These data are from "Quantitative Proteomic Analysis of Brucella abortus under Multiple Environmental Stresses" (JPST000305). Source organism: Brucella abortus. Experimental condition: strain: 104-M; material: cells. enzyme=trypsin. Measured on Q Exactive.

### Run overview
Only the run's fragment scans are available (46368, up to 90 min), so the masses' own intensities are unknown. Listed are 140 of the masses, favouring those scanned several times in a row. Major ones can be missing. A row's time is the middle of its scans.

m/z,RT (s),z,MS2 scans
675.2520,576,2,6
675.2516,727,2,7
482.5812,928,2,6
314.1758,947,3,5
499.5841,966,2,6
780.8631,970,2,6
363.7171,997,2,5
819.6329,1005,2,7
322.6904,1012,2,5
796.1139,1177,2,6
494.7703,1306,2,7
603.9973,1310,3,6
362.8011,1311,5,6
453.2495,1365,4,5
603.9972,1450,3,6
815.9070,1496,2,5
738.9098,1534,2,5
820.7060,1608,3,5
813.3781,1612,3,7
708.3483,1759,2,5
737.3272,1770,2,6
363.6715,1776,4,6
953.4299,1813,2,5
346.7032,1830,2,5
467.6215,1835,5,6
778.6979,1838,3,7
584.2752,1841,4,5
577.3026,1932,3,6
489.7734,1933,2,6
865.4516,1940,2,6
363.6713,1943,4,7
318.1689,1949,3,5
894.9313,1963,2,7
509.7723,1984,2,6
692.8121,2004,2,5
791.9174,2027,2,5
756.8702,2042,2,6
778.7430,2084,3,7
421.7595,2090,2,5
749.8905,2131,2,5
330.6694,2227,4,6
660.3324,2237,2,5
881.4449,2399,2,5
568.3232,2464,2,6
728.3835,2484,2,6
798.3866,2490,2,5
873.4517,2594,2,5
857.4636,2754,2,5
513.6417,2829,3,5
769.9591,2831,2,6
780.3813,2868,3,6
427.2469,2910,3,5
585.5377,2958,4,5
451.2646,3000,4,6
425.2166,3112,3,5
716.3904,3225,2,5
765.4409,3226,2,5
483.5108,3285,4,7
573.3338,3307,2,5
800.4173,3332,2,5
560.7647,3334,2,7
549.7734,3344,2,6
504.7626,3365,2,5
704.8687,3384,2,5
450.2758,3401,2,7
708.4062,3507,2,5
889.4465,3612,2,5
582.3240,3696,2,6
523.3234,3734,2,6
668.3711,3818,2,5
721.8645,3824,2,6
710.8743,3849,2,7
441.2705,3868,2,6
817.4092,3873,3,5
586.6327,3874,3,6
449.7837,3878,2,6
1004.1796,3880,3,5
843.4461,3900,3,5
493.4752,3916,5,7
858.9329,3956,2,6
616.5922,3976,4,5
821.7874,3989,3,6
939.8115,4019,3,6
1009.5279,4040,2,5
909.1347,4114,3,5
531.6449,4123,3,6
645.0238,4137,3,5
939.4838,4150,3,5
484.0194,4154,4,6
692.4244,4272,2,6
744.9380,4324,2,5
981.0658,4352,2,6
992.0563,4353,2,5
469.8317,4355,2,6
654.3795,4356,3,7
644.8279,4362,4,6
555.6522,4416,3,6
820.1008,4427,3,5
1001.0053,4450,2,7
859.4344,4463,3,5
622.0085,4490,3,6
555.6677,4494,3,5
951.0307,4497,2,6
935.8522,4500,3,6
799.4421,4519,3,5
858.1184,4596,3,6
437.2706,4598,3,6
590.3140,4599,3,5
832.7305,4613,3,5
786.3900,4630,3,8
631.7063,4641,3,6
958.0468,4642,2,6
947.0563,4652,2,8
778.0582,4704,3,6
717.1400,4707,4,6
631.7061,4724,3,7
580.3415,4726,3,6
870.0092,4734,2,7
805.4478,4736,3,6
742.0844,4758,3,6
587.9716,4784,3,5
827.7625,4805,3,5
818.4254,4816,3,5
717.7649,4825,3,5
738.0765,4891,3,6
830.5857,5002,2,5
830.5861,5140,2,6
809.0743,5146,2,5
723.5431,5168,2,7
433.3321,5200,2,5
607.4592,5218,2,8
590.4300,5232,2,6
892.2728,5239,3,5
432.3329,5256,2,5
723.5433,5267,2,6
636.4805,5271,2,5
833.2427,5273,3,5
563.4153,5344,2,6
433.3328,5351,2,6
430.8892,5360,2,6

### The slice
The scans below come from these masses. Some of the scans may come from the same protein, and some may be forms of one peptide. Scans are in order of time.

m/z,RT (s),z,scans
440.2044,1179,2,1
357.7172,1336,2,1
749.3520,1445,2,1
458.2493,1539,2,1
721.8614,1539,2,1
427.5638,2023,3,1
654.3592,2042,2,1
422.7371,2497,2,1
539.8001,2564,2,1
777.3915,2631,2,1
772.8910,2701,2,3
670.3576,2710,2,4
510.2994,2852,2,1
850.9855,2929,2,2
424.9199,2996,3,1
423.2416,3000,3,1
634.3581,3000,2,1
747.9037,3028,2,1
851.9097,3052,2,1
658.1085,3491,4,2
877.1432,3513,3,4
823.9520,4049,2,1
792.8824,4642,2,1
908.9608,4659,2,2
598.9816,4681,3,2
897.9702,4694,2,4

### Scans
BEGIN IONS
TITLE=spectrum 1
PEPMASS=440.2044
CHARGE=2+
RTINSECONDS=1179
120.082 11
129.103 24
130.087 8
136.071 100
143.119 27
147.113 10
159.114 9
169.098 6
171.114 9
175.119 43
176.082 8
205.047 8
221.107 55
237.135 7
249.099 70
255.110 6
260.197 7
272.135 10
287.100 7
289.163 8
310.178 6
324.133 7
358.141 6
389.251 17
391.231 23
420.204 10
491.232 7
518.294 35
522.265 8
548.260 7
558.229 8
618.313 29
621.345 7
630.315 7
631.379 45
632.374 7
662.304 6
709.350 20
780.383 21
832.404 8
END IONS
Rank 1: unidentified

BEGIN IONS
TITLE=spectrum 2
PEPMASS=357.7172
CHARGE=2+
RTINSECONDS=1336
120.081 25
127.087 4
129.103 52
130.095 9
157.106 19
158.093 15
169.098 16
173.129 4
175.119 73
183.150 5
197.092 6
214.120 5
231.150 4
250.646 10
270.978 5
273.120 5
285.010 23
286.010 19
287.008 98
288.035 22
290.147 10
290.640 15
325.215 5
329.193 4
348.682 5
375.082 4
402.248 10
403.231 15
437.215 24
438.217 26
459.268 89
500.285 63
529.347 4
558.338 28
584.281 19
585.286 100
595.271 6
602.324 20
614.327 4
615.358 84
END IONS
Rank 1: VGVGGGLR
Assignment confidence: very likely, 95%
From: Bacterial surface antigen (D15) domain-containing protein (BruAb1_0048, Q57FW8)
Ion assignments: 129.103: a2, 158.093: y1-NH3, 175.119: y1, 214.120: GVG internal, 402.248: y4, 459.268: y5, 558.338: y6, 615.358: y7

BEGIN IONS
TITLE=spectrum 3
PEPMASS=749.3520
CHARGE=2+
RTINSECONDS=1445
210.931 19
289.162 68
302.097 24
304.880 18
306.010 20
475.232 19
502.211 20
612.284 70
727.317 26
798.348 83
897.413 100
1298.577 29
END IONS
Rank 1: VTGEDVVADHADNR
Assignment confidence: near certain, 99%
From: Bacterial surface antigen (D15) domain-containing protein (BruAb1_0048, Q57FW8)
Ion assignments: 289.162: y2, 302.097: GED internal, 475.232: y4, 502.211: b5, 612.284: y5, 727.317: y6, 798.348: y7, 897.413: y8

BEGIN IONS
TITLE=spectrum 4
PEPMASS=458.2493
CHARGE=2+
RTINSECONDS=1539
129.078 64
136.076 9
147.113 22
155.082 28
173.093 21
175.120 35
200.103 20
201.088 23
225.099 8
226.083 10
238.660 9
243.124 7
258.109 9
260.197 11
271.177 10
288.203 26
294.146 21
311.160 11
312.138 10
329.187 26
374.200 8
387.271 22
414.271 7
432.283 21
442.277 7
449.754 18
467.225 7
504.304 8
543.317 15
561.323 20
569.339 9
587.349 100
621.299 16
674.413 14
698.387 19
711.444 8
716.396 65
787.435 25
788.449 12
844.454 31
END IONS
Rank 1: AGAEEAVLR
Assignment confidence: near certain, 99%
From: Transcriptional regulator, Cro/CI family (BruAb1_1192, Q57CV4)
Ion assignments: 173.093: AE-CO internal, 175.120: y1, 200.103: b3, 201.088: AE internal, 258.109: GAE internal, 271.177: y2-NH3, 288.203: y2, 387.271: y3, 569.339: y5-H2O, 587.349: y5, 698.387: y6-H2O, 716.396: y6, 787.435: y7, 844.454: y8
Looks chimeric with: QNIEATIK/2 at m/z 458.76, with 147.113: y1, 260.197: y2, 432.283: y4, 561.323: y5, 674.413: y6, 788.449: y7

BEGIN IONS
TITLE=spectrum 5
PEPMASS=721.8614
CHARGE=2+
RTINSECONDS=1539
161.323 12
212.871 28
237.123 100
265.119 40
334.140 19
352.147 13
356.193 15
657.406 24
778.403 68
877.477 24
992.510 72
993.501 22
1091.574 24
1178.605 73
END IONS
Rank 1: TYSVDVTTTGDRK
Assignment confidence: very likely, 90%
From: Bacterial surface antigen (D15) domain-containing protein (BruAb1_0048, Q57FW8)
Ion assignments: 237.123: a2, 265.119: b2, 334.140: b3-H2O, 352.147: b3, 778.403: y7, 877.477: y8, 992.510: y9, 1091.574: y10, 1178.605: y11

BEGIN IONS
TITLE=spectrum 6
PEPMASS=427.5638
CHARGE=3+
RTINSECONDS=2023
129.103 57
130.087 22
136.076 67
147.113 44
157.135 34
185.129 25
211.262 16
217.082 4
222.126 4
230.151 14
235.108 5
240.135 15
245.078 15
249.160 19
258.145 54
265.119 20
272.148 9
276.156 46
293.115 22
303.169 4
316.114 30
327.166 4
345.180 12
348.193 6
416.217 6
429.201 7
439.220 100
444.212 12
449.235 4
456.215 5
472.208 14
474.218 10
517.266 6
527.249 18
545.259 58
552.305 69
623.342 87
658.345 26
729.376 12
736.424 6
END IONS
Rank 1: TKDEALALYEK
Assignment confidence: near certain, 99%
From: Response regulator (BruAb1_1644, Q57BM0)
Ion assignments: 129.103: y1-H2O, 130.087: y1-NH3, 136.076: immonium Y, 147.113: y1, 157.135: AL-CO internal, 185.129: AL internal, 217.082: DE-CO internal, 230.151: b2, 245.078: DE internal, 258.145: y2-H2O, 265.119: YE-CO internal, 276.156: y2, 293.115: YE internal, 303.169: y5-H2O++, 316.114: DEA internal, 327.166: b3-H2O, 345.180: b3, 348.193: ALY internal, 429.201: DEAL internal, 439.220: y3, 444.212: KDEA internal, 456.215: b4-H2O, 474.218: b4, 517.266: y9-H2O++, 527.249: b5-H2O, 545.259: b5, 552.305: y4, 623.342: y5, 658.345: b6, 729.376: b7, 736.424: y6

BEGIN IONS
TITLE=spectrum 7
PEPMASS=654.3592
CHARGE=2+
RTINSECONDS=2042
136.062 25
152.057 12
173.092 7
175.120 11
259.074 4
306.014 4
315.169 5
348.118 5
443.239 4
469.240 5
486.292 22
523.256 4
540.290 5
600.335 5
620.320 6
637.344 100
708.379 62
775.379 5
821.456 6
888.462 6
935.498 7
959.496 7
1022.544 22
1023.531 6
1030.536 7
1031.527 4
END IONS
Rank 1: TAISNIAPPPGNR
Assignment confidence: near certain, 99%
From: Bacterial surface antigen (D15) domain-containing protein (BruAb1_0048, Q57FW8)
Ion assignments: 173.092: b2, 175.120: y1, 315.169: ISN internal, 443.239: y4, 469.240: b5-H2O, 523.256: y5-NH3, 540.290: y5, 600.335: b6, 620.320: y6-NH3, 637.344: y6, 708.379: y7, 821.456: y8, 935.498: y9, 1022.544: y10

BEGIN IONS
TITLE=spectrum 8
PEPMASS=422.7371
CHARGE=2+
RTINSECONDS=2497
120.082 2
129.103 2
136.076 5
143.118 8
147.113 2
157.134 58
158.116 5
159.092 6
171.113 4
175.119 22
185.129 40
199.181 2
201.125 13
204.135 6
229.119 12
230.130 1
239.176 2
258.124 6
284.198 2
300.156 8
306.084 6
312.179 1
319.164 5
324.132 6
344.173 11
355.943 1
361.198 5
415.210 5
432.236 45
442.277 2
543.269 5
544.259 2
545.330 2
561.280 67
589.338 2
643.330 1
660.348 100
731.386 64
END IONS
Rank 1: LAVEAWR
Assignment confidence: near certain, 99%
From: Bacterial surface antigen (D15) domain-containing protein (BruAb1_0048, Q57FW8)
Ion assignments: 143.118: AV-CO internal, 157.134: a2, 159.092: immonium W, 171.113: AV internal, 175.119: y1, 185.129: b2, 201.125: VE-CO internal, 229.119: VE internal, 230.130: AW-CO internal, 258.124: AW internal, 284.198: b3, 300.156: AVE internal, 344.173: y2-NH3, 361.198: y2, 415.210: y3-NH3, 432.236: y3, 543.269: y4-H2O, 561.280: y4, 660.348: y5, 731.386: y6

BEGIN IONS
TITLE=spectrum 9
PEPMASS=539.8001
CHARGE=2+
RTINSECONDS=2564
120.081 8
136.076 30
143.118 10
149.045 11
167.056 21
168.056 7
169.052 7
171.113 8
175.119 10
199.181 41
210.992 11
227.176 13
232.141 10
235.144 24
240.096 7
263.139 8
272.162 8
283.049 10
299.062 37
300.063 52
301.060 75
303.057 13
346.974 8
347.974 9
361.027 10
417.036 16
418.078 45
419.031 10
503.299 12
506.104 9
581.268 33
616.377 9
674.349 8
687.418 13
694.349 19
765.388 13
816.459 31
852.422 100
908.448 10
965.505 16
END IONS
Rank 1: ILSALYGEGR
Assignment confidence: near certain, 99%
From: Bacterial surface antigen (D15) domain-containing protein (BruAb1_0048, Q57FW8)
Ion assignments: 136.076: immonium Y, 175.119: y1, 199.181: a2, 227.176: b2, 232.141: y2, 272.162: LSA internal, 581.268: y5, 694.349: y6, 765.388: y7, 852.422: y8, 965.505: y9

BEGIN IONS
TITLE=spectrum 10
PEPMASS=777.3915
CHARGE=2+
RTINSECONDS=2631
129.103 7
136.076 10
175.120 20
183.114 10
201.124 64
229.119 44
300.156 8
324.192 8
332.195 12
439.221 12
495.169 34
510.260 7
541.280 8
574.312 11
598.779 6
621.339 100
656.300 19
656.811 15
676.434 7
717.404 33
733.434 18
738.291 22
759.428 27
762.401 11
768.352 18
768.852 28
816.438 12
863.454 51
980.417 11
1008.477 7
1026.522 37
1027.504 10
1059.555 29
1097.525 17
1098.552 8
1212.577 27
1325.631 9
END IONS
Rank 1: EVLDAYTETSINAK
Assignment confidence: very likely, 90%
From: Bacterial surface antigen (D15) domain-containing protein (BruAb1_0048, Q57FW8)
Ion assignments: 129.103: y1-H2O, 136.076: immonium Y, 201.124: a2, 229.119: b2, 300.156: LDA internal, 324.192: b3-H2O, 332.195: y3, 439.221: b4-H2O, 510.260: b5-H2O, 762.401: y7, 863.454: y8, 1026.522: y9, 1212.577: y11

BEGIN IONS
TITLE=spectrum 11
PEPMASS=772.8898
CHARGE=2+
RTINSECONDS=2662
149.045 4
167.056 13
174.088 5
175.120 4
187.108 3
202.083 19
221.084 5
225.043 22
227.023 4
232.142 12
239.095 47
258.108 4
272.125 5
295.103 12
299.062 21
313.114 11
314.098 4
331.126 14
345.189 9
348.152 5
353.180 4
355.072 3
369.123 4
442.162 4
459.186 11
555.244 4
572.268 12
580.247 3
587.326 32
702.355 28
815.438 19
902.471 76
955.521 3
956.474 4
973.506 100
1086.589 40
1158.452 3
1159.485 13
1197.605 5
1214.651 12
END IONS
Rank 1: NSEQLASLDNQLGR
Assignment confidence: near certain, 99%
From: Transcriptional regulator, Cro/CI family (BruAb1_1192, Q57CV4)
Ion assignments: 174.088: a2, 175.120: y1, 202.083: b2, 232.142: y2, 258.108: EQ internal, 313.114: b3-H2O, 314.098: b3-NH3, 331.126: b3, 442.162: b4-NH3, 459.186: b4, 555.244: b5-NH3, 572.268: b5, 587.326: y5, 702.355: y6, 815.438: y7, 902.471: y8, 956.474: y9-NH3, 973.506: y9, 1086.589: y10, 1214.651: y11

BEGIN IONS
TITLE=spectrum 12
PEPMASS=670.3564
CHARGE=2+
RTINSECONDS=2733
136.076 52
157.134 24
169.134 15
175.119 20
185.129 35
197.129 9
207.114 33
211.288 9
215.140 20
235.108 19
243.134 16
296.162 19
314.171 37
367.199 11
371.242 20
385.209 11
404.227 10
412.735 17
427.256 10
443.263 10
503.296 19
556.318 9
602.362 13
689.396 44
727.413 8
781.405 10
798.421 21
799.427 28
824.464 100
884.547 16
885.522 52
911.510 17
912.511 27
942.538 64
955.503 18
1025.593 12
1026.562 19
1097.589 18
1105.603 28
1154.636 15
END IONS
Rank 1: AYYGPVSVVGTAR
Assignment confidence: near certain, 99%
From: Bacterial surface antigen (D15) domain-containing protein (BruAb1_0048, Q57FW8)
Ion assignments: 136.076: immonium Y, 175.119: y1, 207.114: a2, 235.108: b2, 404.227: y4, 443.263: y9++, 503.296: y5, 602.362: y6, 689.396: y7, 885.522: y9, 942.538: y10, 1105.603: y11
Looks chimeric with: ALELLQNGQPVR/2 at m/z 669.38, with 185.129: b2, 314.171: b3, 371.242: y3, 427.256: b4, 556.318: y5, 798.421: y7, 911.510: y8

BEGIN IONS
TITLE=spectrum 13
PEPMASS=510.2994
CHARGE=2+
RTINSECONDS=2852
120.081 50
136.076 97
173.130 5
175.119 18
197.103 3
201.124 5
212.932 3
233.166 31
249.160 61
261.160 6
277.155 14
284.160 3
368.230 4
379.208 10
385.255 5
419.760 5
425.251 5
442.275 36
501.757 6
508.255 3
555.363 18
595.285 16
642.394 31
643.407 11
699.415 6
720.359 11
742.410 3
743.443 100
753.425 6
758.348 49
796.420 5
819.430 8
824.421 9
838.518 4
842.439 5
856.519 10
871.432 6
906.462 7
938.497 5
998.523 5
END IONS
Rank 1: YLTSLGPIR
Assignment confidence: near certain, 99%
From: Bacterial surface antigen (D15) domain-containing protein (BruAb1_0048, Q57FW8)
Ion assignments: 136.076: immonium Y, 173.130: SL-CO internal, 175.119: y1, 201.124: SL internal, 249.160: a2, 277.155: b2, 368.230: y3-NH3, 385.255: y3, 419.760: y8-H2O++, 425.251: y4-NH3, 442.275: y4, 555.363: y5, 642.394: y6, 743.443: y7, 838.518: y8-H2O, 856.519: y8

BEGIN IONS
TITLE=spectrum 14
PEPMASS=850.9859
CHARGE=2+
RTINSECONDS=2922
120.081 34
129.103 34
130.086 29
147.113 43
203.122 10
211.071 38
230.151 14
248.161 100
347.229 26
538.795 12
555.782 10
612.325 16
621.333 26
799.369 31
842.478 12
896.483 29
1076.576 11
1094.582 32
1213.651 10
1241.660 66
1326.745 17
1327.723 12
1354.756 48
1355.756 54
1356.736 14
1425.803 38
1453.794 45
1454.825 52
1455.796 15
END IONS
Rank 1: LLTGERPEPTFLVTK
Assignment confidence: very likely, 90%
From: Response regulator (BruAb1_1644, Q57BM0)
Ion assignments: 120.081: immonium F, 129.103: y1-H2O, 130.086: y1-NH3, 147.113: y1, 230.151: y2-H2O, 248.161: y2, 347.229: y3, 538.795: b10-H2O++, 612.325: b11-H2O++, 621.333: b11++, 842.478: p-NH3++, 896.483: b8, 1076.576: b10-H2O, 1094.582: b10, 1241.660: b11, 1326.745: a12, 1354.756: b12, 1355.756: y12-H2O, 1356.736: y12-NH3, 1425.803: a13, 1453.794: b13

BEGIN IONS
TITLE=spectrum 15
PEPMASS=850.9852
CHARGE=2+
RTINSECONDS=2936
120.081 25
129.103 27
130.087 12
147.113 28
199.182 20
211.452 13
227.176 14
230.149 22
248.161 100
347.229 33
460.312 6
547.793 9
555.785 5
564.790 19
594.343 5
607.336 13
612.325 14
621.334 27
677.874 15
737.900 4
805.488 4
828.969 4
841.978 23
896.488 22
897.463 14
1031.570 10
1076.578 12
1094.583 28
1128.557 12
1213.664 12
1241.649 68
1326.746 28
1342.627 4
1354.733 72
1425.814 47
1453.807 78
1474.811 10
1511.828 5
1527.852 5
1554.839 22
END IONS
The same precursor as scan 14 and at about the same time. Recurring here: that scan's b10, b11, b11++, b12, b13, y1, y2 and y3.
Rank 1: LLTGERPEPTFLVTK
Assignment confidence: near certain, 99%
From: Response regulator (BruAb1_1644, Q57BM0)
Ion assignments: 120.081: immonium F, 129.103: y1-H2O, 130.087: y1-NH3, 147.113: y1, 199.182: a2, 227.176: b2, 230.149: y2-H2O, 248.161: y2, 347.229: y3, 460.312: y4, 547.793: b10++, 594.343: y10++, 612.325: b11-H2O++, 621.334: b11++, 677.874: b12++, 737.900: y13++, 805.488: y7, 841.978: p-H2O++, 896.488: b8, 1031.570: y9, 1076.578: b10-H2O, 1094.583: b10, 1213.664: a11, 1241.649: b11, 1326.746: a12, 1354.733: b12, 1425.814: a13, 1453.807: b13, 1474.811: y13, 1554.839: b14

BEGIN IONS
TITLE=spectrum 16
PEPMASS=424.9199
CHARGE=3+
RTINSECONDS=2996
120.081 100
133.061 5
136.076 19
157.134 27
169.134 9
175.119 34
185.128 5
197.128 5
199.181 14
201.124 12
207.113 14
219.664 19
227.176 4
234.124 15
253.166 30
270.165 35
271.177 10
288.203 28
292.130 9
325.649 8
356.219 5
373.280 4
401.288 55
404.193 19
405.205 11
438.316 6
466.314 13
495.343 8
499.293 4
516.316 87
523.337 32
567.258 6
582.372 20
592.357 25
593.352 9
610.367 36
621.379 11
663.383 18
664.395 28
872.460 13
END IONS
Rank 1: not identified

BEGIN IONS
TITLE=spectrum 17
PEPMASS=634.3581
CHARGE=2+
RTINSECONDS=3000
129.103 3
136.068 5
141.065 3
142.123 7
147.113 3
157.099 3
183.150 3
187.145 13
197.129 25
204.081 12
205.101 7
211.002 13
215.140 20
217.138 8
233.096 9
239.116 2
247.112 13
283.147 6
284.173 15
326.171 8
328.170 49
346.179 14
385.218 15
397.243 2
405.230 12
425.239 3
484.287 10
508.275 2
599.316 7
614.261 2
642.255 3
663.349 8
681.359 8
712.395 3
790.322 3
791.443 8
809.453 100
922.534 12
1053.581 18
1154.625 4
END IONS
Rank 1: ITMLPLDVTHK
Assignment confidence: near certain, 99%
From: Inosine-uridine preferring nucleoside hydrolase (iunH, Q57A75)
Ion assignments: 129.103: y1-H2O, 147.113: y1, 187.145: a2, 197.129: b2-H2O, 205.101: TM-CO internal, 215.140: b2, 233.096: TM internal, 239.116: TH internal, 284.173: y2, 326.171: PLD internal, 328.170: b3-H2O, 346.179: b3, 385.218: y3, 405.230: y7++, 425.239: PLDV internal, 484.287: y4, 599.316: y5, 663.349: PLDVTH internal, 712.395: y6, 791.443: y7-H2O, 809.453: y7, 922.534: y8, 1053.581: y9, 1154.625: y10

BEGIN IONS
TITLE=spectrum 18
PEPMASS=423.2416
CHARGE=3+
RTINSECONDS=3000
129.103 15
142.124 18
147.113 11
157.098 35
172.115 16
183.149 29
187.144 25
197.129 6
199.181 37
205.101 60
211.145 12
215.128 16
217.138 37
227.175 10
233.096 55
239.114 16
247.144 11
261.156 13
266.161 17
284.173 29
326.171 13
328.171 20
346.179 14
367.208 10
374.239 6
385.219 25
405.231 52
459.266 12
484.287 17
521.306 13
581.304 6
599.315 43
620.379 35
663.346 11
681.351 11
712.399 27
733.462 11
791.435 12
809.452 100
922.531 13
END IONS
The same neutral mass as scan 17, in a different charge state and at about the same time. Recurring here: scan 17's y2, y3, y4, y5, y6, y7, y7++ and y8.
Rank 1: ITMLPLDVTHK
Assignment confidence: near certain, 99%
From: Inosine-uridine preferring nucleoside hydrolase (iunH, Q57A75)
Ion assignments: 129.103: y1-H2O, 147.113: y1, 183.149: LP-CO internal, 187.144: a2, 197.129: b2-H2O, 205.101: TM-CO internal, 211.145: LP internal, 233.096: TM internal, 239.114: TH internal, 266.161: y2-H2O, 284.173: y2, 326.171: PLD internal, 328.171: b3-H2O, 346.179: b3, 367.208: y3-H2O, 385.219: y3, 405.231: y7++, 459.266: b4, 484.287: y4, 581.304: y5-H2O, 599.315: y5, 663.346: PLDVTH internal, 712.399: y6, 791.435: y7-H2O, 809.452: y7, 922.531: y8

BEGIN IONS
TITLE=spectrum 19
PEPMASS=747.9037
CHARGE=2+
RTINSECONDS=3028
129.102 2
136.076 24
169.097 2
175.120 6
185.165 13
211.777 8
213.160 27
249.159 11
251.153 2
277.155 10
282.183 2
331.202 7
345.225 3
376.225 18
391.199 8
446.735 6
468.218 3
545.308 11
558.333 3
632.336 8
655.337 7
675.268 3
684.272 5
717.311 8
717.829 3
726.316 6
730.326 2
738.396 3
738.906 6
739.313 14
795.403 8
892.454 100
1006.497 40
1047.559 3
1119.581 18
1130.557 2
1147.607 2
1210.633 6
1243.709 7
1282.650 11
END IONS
Rank 1: VLYLNPYSPATTR
Assignment confidence: near certain, 99%
From: Transcriptional regulator, Cro/CI family (BruAb1_1192, Q57CV4)
Ion assignments: 136.076: immonium Y, 169.097: PA internal, 175.120: y1, 185.165: a2, 213.160: b2, 249.159: LY-CO internal, 277.155: LY internal, 376.225: b3, 391.199: YLN internal, 446.735: y8++, 545.308: y5, 632.336: y6, 738.906: p-H2O++, 795.403: y7, 892.454: y8, 1006.497: y9, 1047.559: b9, 1119.581: y10, 1282.650: y11

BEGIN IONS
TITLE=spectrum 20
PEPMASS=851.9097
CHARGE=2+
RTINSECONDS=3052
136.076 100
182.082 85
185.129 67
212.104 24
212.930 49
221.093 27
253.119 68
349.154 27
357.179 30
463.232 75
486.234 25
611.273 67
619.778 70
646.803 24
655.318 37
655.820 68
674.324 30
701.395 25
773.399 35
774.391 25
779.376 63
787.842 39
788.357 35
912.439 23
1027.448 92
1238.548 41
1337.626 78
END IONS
Rank 1: YGTDGAPLHDPNVIAY
Assignment confidence: very likely, 90%
From: Inosine-uridine preferring nucleoside hydrolase (iunH, Q57A75)
Ion assignments: 136.076: immonium Y, 182.082: y1, 185.129: IA internal, 212.104: PN internal, 221.093: b2, 253.119: y2, 463.232: PLHD internal, 619.778: b12++, 674.324: PLHDPN internal, 1027.448: b10, 1238.548: b12, 1337.626: b13

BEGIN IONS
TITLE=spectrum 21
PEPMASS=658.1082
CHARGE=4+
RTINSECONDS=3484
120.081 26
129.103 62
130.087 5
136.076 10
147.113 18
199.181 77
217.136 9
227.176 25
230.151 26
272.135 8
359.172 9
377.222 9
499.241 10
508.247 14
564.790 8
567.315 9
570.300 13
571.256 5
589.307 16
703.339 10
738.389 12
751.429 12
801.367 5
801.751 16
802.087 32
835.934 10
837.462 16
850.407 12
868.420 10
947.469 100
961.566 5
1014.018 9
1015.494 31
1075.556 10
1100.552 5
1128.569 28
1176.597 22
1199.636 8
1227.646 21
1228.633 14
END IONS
Compared with scan 15, the neutral mass is about 928.45 Da heavier. The peaks in common include scan 15's b2 and y1. Moved by the same mass: that scan's y2 to 1176.597 (y10 here).
Rank 1: LLTGERPEPTFLVTKPFNPDMVK
Assignment confidence: very likely, 90%
From: Response regulator (BruAb1_1644, Q57BM0)
Ion assignments: 120.081: immonium F, 129.103: y1-H2O, 130.087: y1-NH3, 147.113: y1, 199.181: a2, 227.176: b2, 230.151: TK internal, 359.172: PFN internal, 377.222: y3, 571.256: PFNPD internal, 589.307: y5, 703.339: y6, 801.751: y21+++, 802.087: y21+++ 13C, 850.407: y7, 947.469: y8, 1075.556: y9, 1176.597: y10

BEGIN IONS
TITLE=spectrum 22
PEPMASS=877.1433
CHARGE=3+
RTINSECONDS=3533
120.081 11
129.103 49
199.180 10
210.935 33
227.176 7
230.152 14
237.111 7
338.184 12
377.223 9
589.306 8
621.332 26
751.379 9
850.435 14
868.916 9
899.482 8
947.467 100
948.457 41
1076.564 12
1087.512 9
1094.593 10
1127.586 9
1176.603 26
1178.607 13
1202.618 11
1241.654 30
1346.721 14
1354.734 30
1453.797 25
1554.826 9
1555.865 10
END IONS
The same neutral mass as scan 21, in a different charge state. Shared peaks include that scan's b2, y3, y5, y8 and y10.
Rank 1: LLTGERPEPTFLVTKPFNPDMVK
Assignment confidence: very likely, 90%
From: Response regulator (BruAb1_1644, Q57BM0)
Ion assignments: 120.081: immonium F, 129.103: y1-H2O, 199.180: a2, 227.176: b2, 230.152: TK internal, 377.223: y3, 589.306: y5, 621.332: b11++, 947.467: y8, 1076.564: b10-H2O, 1094.593: b10, 1176.603: y10, 1241.654: b11, 1354.734: b12, 1453.797: b13, 1554.826: b14

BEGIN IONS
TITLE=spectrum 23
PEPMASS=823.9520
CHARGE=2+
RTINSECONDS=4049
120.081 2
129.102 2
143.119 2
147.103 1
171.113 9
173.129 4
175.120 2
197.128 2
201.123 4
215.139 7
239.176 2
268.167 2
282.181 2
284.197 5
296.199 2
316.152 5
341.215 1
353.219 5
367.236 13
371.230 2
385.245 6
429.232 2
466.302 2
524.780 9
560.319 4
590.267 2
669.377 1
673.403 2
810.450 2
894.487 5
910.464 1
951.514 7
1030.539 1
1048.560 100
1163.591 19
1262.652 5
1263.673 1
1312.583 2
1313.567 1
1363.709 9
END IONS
Rank 1: VAITVDPGPQFLFSR
Assignment confidence: near certain, 99%
From: Bacterial surface antigen (D15) domain-containing protein (BruAb1_0048, Q57FW8)
Ion assignments: 120.081: immonium F, 143.119: a2, 171.113: b2, 173.129: TV-CO internal, 175.120: y1, 197.128: IT-H2O internal, 201.123: TV internal, 215.139: IT internal, 284.197: b3, 316.152: TVD internal, 367.236: b4-H2O, 385.245: b4, 466.302: b5-H2O, 524.780: y9++, 669.377: y5, 894.487: y7, 951.514: y8, 1030.539: y9-H2O, 1048.560: y9, 1163.591: y10, 1262.652: y11, 1363.709: y12

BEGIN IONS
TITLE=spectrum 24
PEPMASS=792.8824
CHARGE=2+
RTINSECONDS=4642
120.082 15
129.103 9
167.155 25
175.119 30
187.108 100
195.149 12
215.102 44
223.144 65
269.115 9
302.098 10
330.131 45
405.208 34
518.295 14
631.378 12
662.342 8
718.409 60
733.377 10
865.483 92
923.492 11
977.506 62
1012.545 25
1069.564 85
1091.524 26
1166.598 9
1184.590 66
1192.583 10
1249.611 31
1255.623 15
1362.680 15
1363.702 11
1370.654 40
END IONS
Rank 1: DVDADGFFSLLTER
Assignment confidence: near certain, 99%
From: Inosine-uridine preferring nucleoside hydrolase (iunH, Q57A75)
Ion assignments: 120.082: immonium F, 175.119: y1, 187.108: a2, 215.102: b2, 302.098: DAD internal, 330.131: b3, 405.208: y3, 518.295: y4, 631.378: y5, 718.409: y6, 865.483: y7, 1012.545: y8, 1069.564: y9, 1166.598: y10-H2O, 1184.590: y10, 1255.623: y11, 1370.654: y12

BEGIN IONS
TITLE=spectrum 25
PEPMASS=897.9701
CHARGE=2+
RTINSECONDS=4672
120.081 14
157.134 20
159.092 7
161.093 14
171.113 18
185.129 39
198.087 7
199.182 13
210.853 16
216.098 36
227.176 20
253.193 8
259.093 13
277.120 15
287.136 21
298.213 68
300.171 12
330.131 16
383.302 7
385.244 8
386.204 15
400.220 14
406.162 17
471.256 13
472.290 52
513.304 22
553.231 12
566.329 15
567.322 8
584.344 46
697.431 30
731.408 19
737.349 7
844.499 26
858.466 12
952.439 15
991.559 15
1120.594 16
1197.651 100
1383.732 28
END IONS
Rank 1: ALISQALFFEEASQVAA
Assignment confidence: near certain, 99%
From: Response regulator (BruAb1_1644, Q57BM0)
Ion assignments: 120.081: immonium F, 157.134: a2, 161.093: y2, 185.129: b2, 287.136: SQA internal, 298.213: b3, 330.131: EEA internal, 385.244: b4, 386.204: ASQV internal, 400.220: ISQA internal, 406.162: FEE internal, 513.304: b5, 553.231: FFEE internal, 566.329: b6-H2O, 567.322: b6-NH3, 584.344: b6, 697.431: b7, 844.499: b8, 991.559: b9, 1120.594: b10
Looks chimeric with: LIAIWPELASIDPVTR/2 at m/z 897.51, with 227.176: b2, 472.290: y4, 858.466: y8, 1197.651: y11, 1383.732: y12

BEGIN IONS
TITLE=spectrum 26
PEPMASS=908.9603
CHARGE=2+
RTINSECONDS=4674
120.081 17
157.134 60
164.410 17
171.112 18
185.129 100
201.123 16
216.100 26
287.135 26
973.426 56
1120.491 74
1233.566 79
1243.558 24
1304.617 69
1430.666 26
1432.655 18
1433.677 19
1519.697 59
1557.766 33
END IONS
Rank 1: ALISQALFFEEASQVAA, carrying a sodium ion in place of a proton (+21.982 Da) at an undetermined site
Assignment confidence: very likely, 90%
From: Response regulator (BruAb1_1644, Q57BM0)
Ion assignments: 120.081: immonium F, 157.134: a2, 171.112: VA internal, 185.129: b2, 201.123: IS internal, 216.100: SQ internal, 287.135: SQA internal, 973.426: y9, 1120.491: y10, 1233.566: y11, 1304.617: y12, 1432.655: y13, 1519.697: y14, 1557.766: b14

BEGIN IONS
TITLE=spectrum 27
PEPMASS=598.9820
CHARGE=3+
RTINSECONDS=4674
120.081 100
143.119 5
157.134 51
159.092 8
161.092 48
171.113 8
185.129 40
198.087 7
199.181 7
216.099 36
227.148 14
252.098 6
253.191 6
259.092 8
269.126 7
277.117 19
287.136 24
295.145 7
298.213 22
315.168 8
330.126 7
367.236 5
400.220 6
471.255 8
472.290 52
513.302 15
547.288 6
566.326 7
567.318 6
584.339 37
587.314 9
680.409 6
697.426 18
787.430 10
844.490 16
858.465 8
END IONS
The same neutral mass as scan 25, in a different charge state and at about the same time. The peaks in common include scan 25's b2, b3, b5, b6, b7, b8 and y2.
Rank 1: ALISQALFFEEASQVAA
Assignment confidence: very likely, 90%
From: Response regulator (BruAb1_1644, Q57BM0)
Ion assignments: 120.081: immonium F, 143.119: VA-CO internal, 157.134: a2, 161.092: y2, 171.113: VA internal, 185.129: b2, 198.087: SQ-H2O internal, 216.099: SQ internal, 259.092: EE internal, 269.126: SQA-H2O internal, 277.117: FE internal, 287.136: SQA internal, 295.145: FF internal, 298.213: b3, 315.168: SQV internal, 367.236: b4-H2O, 400.220: ISQA internal, 513.302: b5, 566.326: b6-H2O, 567.318: b6-NH3, 584.339: b6, 697.426: b7, 844.490: b8
Looks chimeric with: LIAIWPELASIDPVTR/3 at m/z 598.68, with 472.290: y4, 587.314: y5, 787.430: y7, 858.465: y8

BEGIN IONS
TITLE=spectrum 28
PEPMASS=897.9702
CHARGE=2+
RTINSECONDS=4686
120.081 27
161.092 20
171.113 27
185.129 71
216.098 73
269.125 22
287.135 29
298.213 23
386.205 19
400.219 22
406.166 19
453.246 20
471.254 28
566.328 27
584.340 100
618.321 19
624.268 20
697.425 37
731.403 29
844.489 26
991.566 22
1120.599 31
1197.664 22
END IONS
The same precursor as scan 25 and at about the same time. Shared peaks include scan 25's b2, b3, b6, b7, b8, b9, b10 and y2.
Rank 1: ALISQALFFEEASQVAA
Assignment confidence: near certain, 99%
From: Response regulator (BruAb1_1644, Q57BM0)
Ion assignments: 120.081: immonium F, 161.092: y2, 171.113: VA internal, 185.129: b2, 216.098: SQ internal, 269.125: SQA-H2O internal, 287.135: SQA internal, 298.213: b3, 386.205: ASQV internal, 400.219: ISQA internal, 566.328: b6-H2O, 584.340: b6, 697.425: b7, 844.489: b8, 991.566: b9, 1120.599: b10

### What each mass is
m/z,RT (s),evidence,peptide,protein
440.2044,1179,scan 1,unassigned,-
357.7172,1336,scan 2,VGVGGGLR,Bacterial surface antigen (D15) domain-containing protein (Q57FW8)
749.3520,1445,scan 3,VTGEDVVADHADNR,Bacterial surface antigen (D15) domain-containing protein (Q57FW8)
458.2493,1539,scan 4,AGAEEAVLR,"Transcriptional regulator, Cro/CI family (Q57CV4)"
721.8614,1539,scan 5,TYSVDVTTTGDRK,Bacterial surface antigen (D15) domain-containing protein (Q57FW8)
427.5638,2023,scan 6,TKDEALALYEK,Response regulator (Q57BM0)
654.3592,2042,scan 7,TAISNIAPPPGNR,Bacterial surface antigen (D15) domain-containing protein (Q57FW8)
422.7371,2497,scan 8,LAVEAWR,Bacterial surface antigen (D15) domain-containing protein (Q57FW8)
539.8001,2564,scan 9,ILSALYGEGR,Bacterial surface antigen (D15) domain-containing protein (Q57FW8)
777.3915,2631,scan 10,EVLDAYTETSINAK,Bacterial surface antigen (D15) domain-containing protein (Q57FW8)
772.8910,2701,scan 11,NSEQLASLDNQLGR,"Transcriptional regulator, Cro/CI family (Q57CV4)"
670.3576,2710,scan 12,AYYGPVSVVGTAR,Bacterial surface antigen (D15) domain-containing protein (Q57FW8)
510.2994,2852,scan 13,YLTSLGPIR,Bacterial surface antigen (D15) domain-containing protein (Q57FW8)
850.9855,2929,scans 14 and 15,LLTGERPEPTFLVTK,Response regulator (Q57BM0)
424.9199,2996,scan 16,unassigned,-
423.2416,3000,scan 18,ITMLPLDVTHK,iunH
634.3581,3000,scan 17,ITMLPLDVTHK,iunH
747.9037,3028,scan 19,VLYLNPYSPATTR,"Transcriptional regulator, Cro/CI family (Q57CV4)"
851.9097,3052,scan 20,YGTDGAPLHDPNVIAY,iunH
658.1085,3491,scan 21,LLTGERPEPTFLVTKPFNPDMVK,Response regulator (Q57BM0)
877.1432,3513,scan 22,LLTGERPEPTFLVTKPFNPDMVK,Response regulator (Q57BM0)
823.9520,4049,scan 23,VAITVDPGPQFLFSR,Bacterial surface antigen (D15) domain-containing protein (Q57FW8)
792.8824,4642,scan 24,DVDADGFFSLLTER,iunH
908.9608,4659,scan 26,"ALISQALFFEEASQVAA, carrying a sodium ion in place of a proton (+21.982 Da) at an undetermined site",Response regulator (Q57BM0)
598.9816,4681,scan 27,ALISQALFFEEASQVAA,Response regulator (Q57BM0)
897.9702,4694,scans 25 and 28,ALISQALFFEEASQVAA,Response regulator (Q57BM0)

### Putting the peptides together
- Scans 2, 3, 5, 7, 8, 9, 10, 12, 13 and 23: 10 peptides of Bacterial surface antigen (D15) domain-containing protein (BruAb1_0048, Q57FW8). These scans cover residues 42-54, 98-107, 136-163, 192-198, 207-220, 233-245, 393-406 and 597-613 of its 639 residues.
- Scans 4, 11 and 19: 3 peptides of Transcriptional regulator, Cro/CI family (BruAb1_1192, Q57CV4). These scans cover residues 121-134, 198-206 and 214-226 of its 470 residues.
- Scans 6, 14, 15, 21, 22, 25, 26, 27 and 28: 4 peptides of Response regulator (BruAb1_1644, Q57BM0). These scans cover residues 172-182 and 225-264 of its 264 residues.
- Scans 17, 18, 20 and 24: 3 peptides of Inosine-uridine preferring nucleoside hydrolase (iunH, Q57A75). These scans cover residues 207-217, 254-269 and 315-328 of its 332 residues.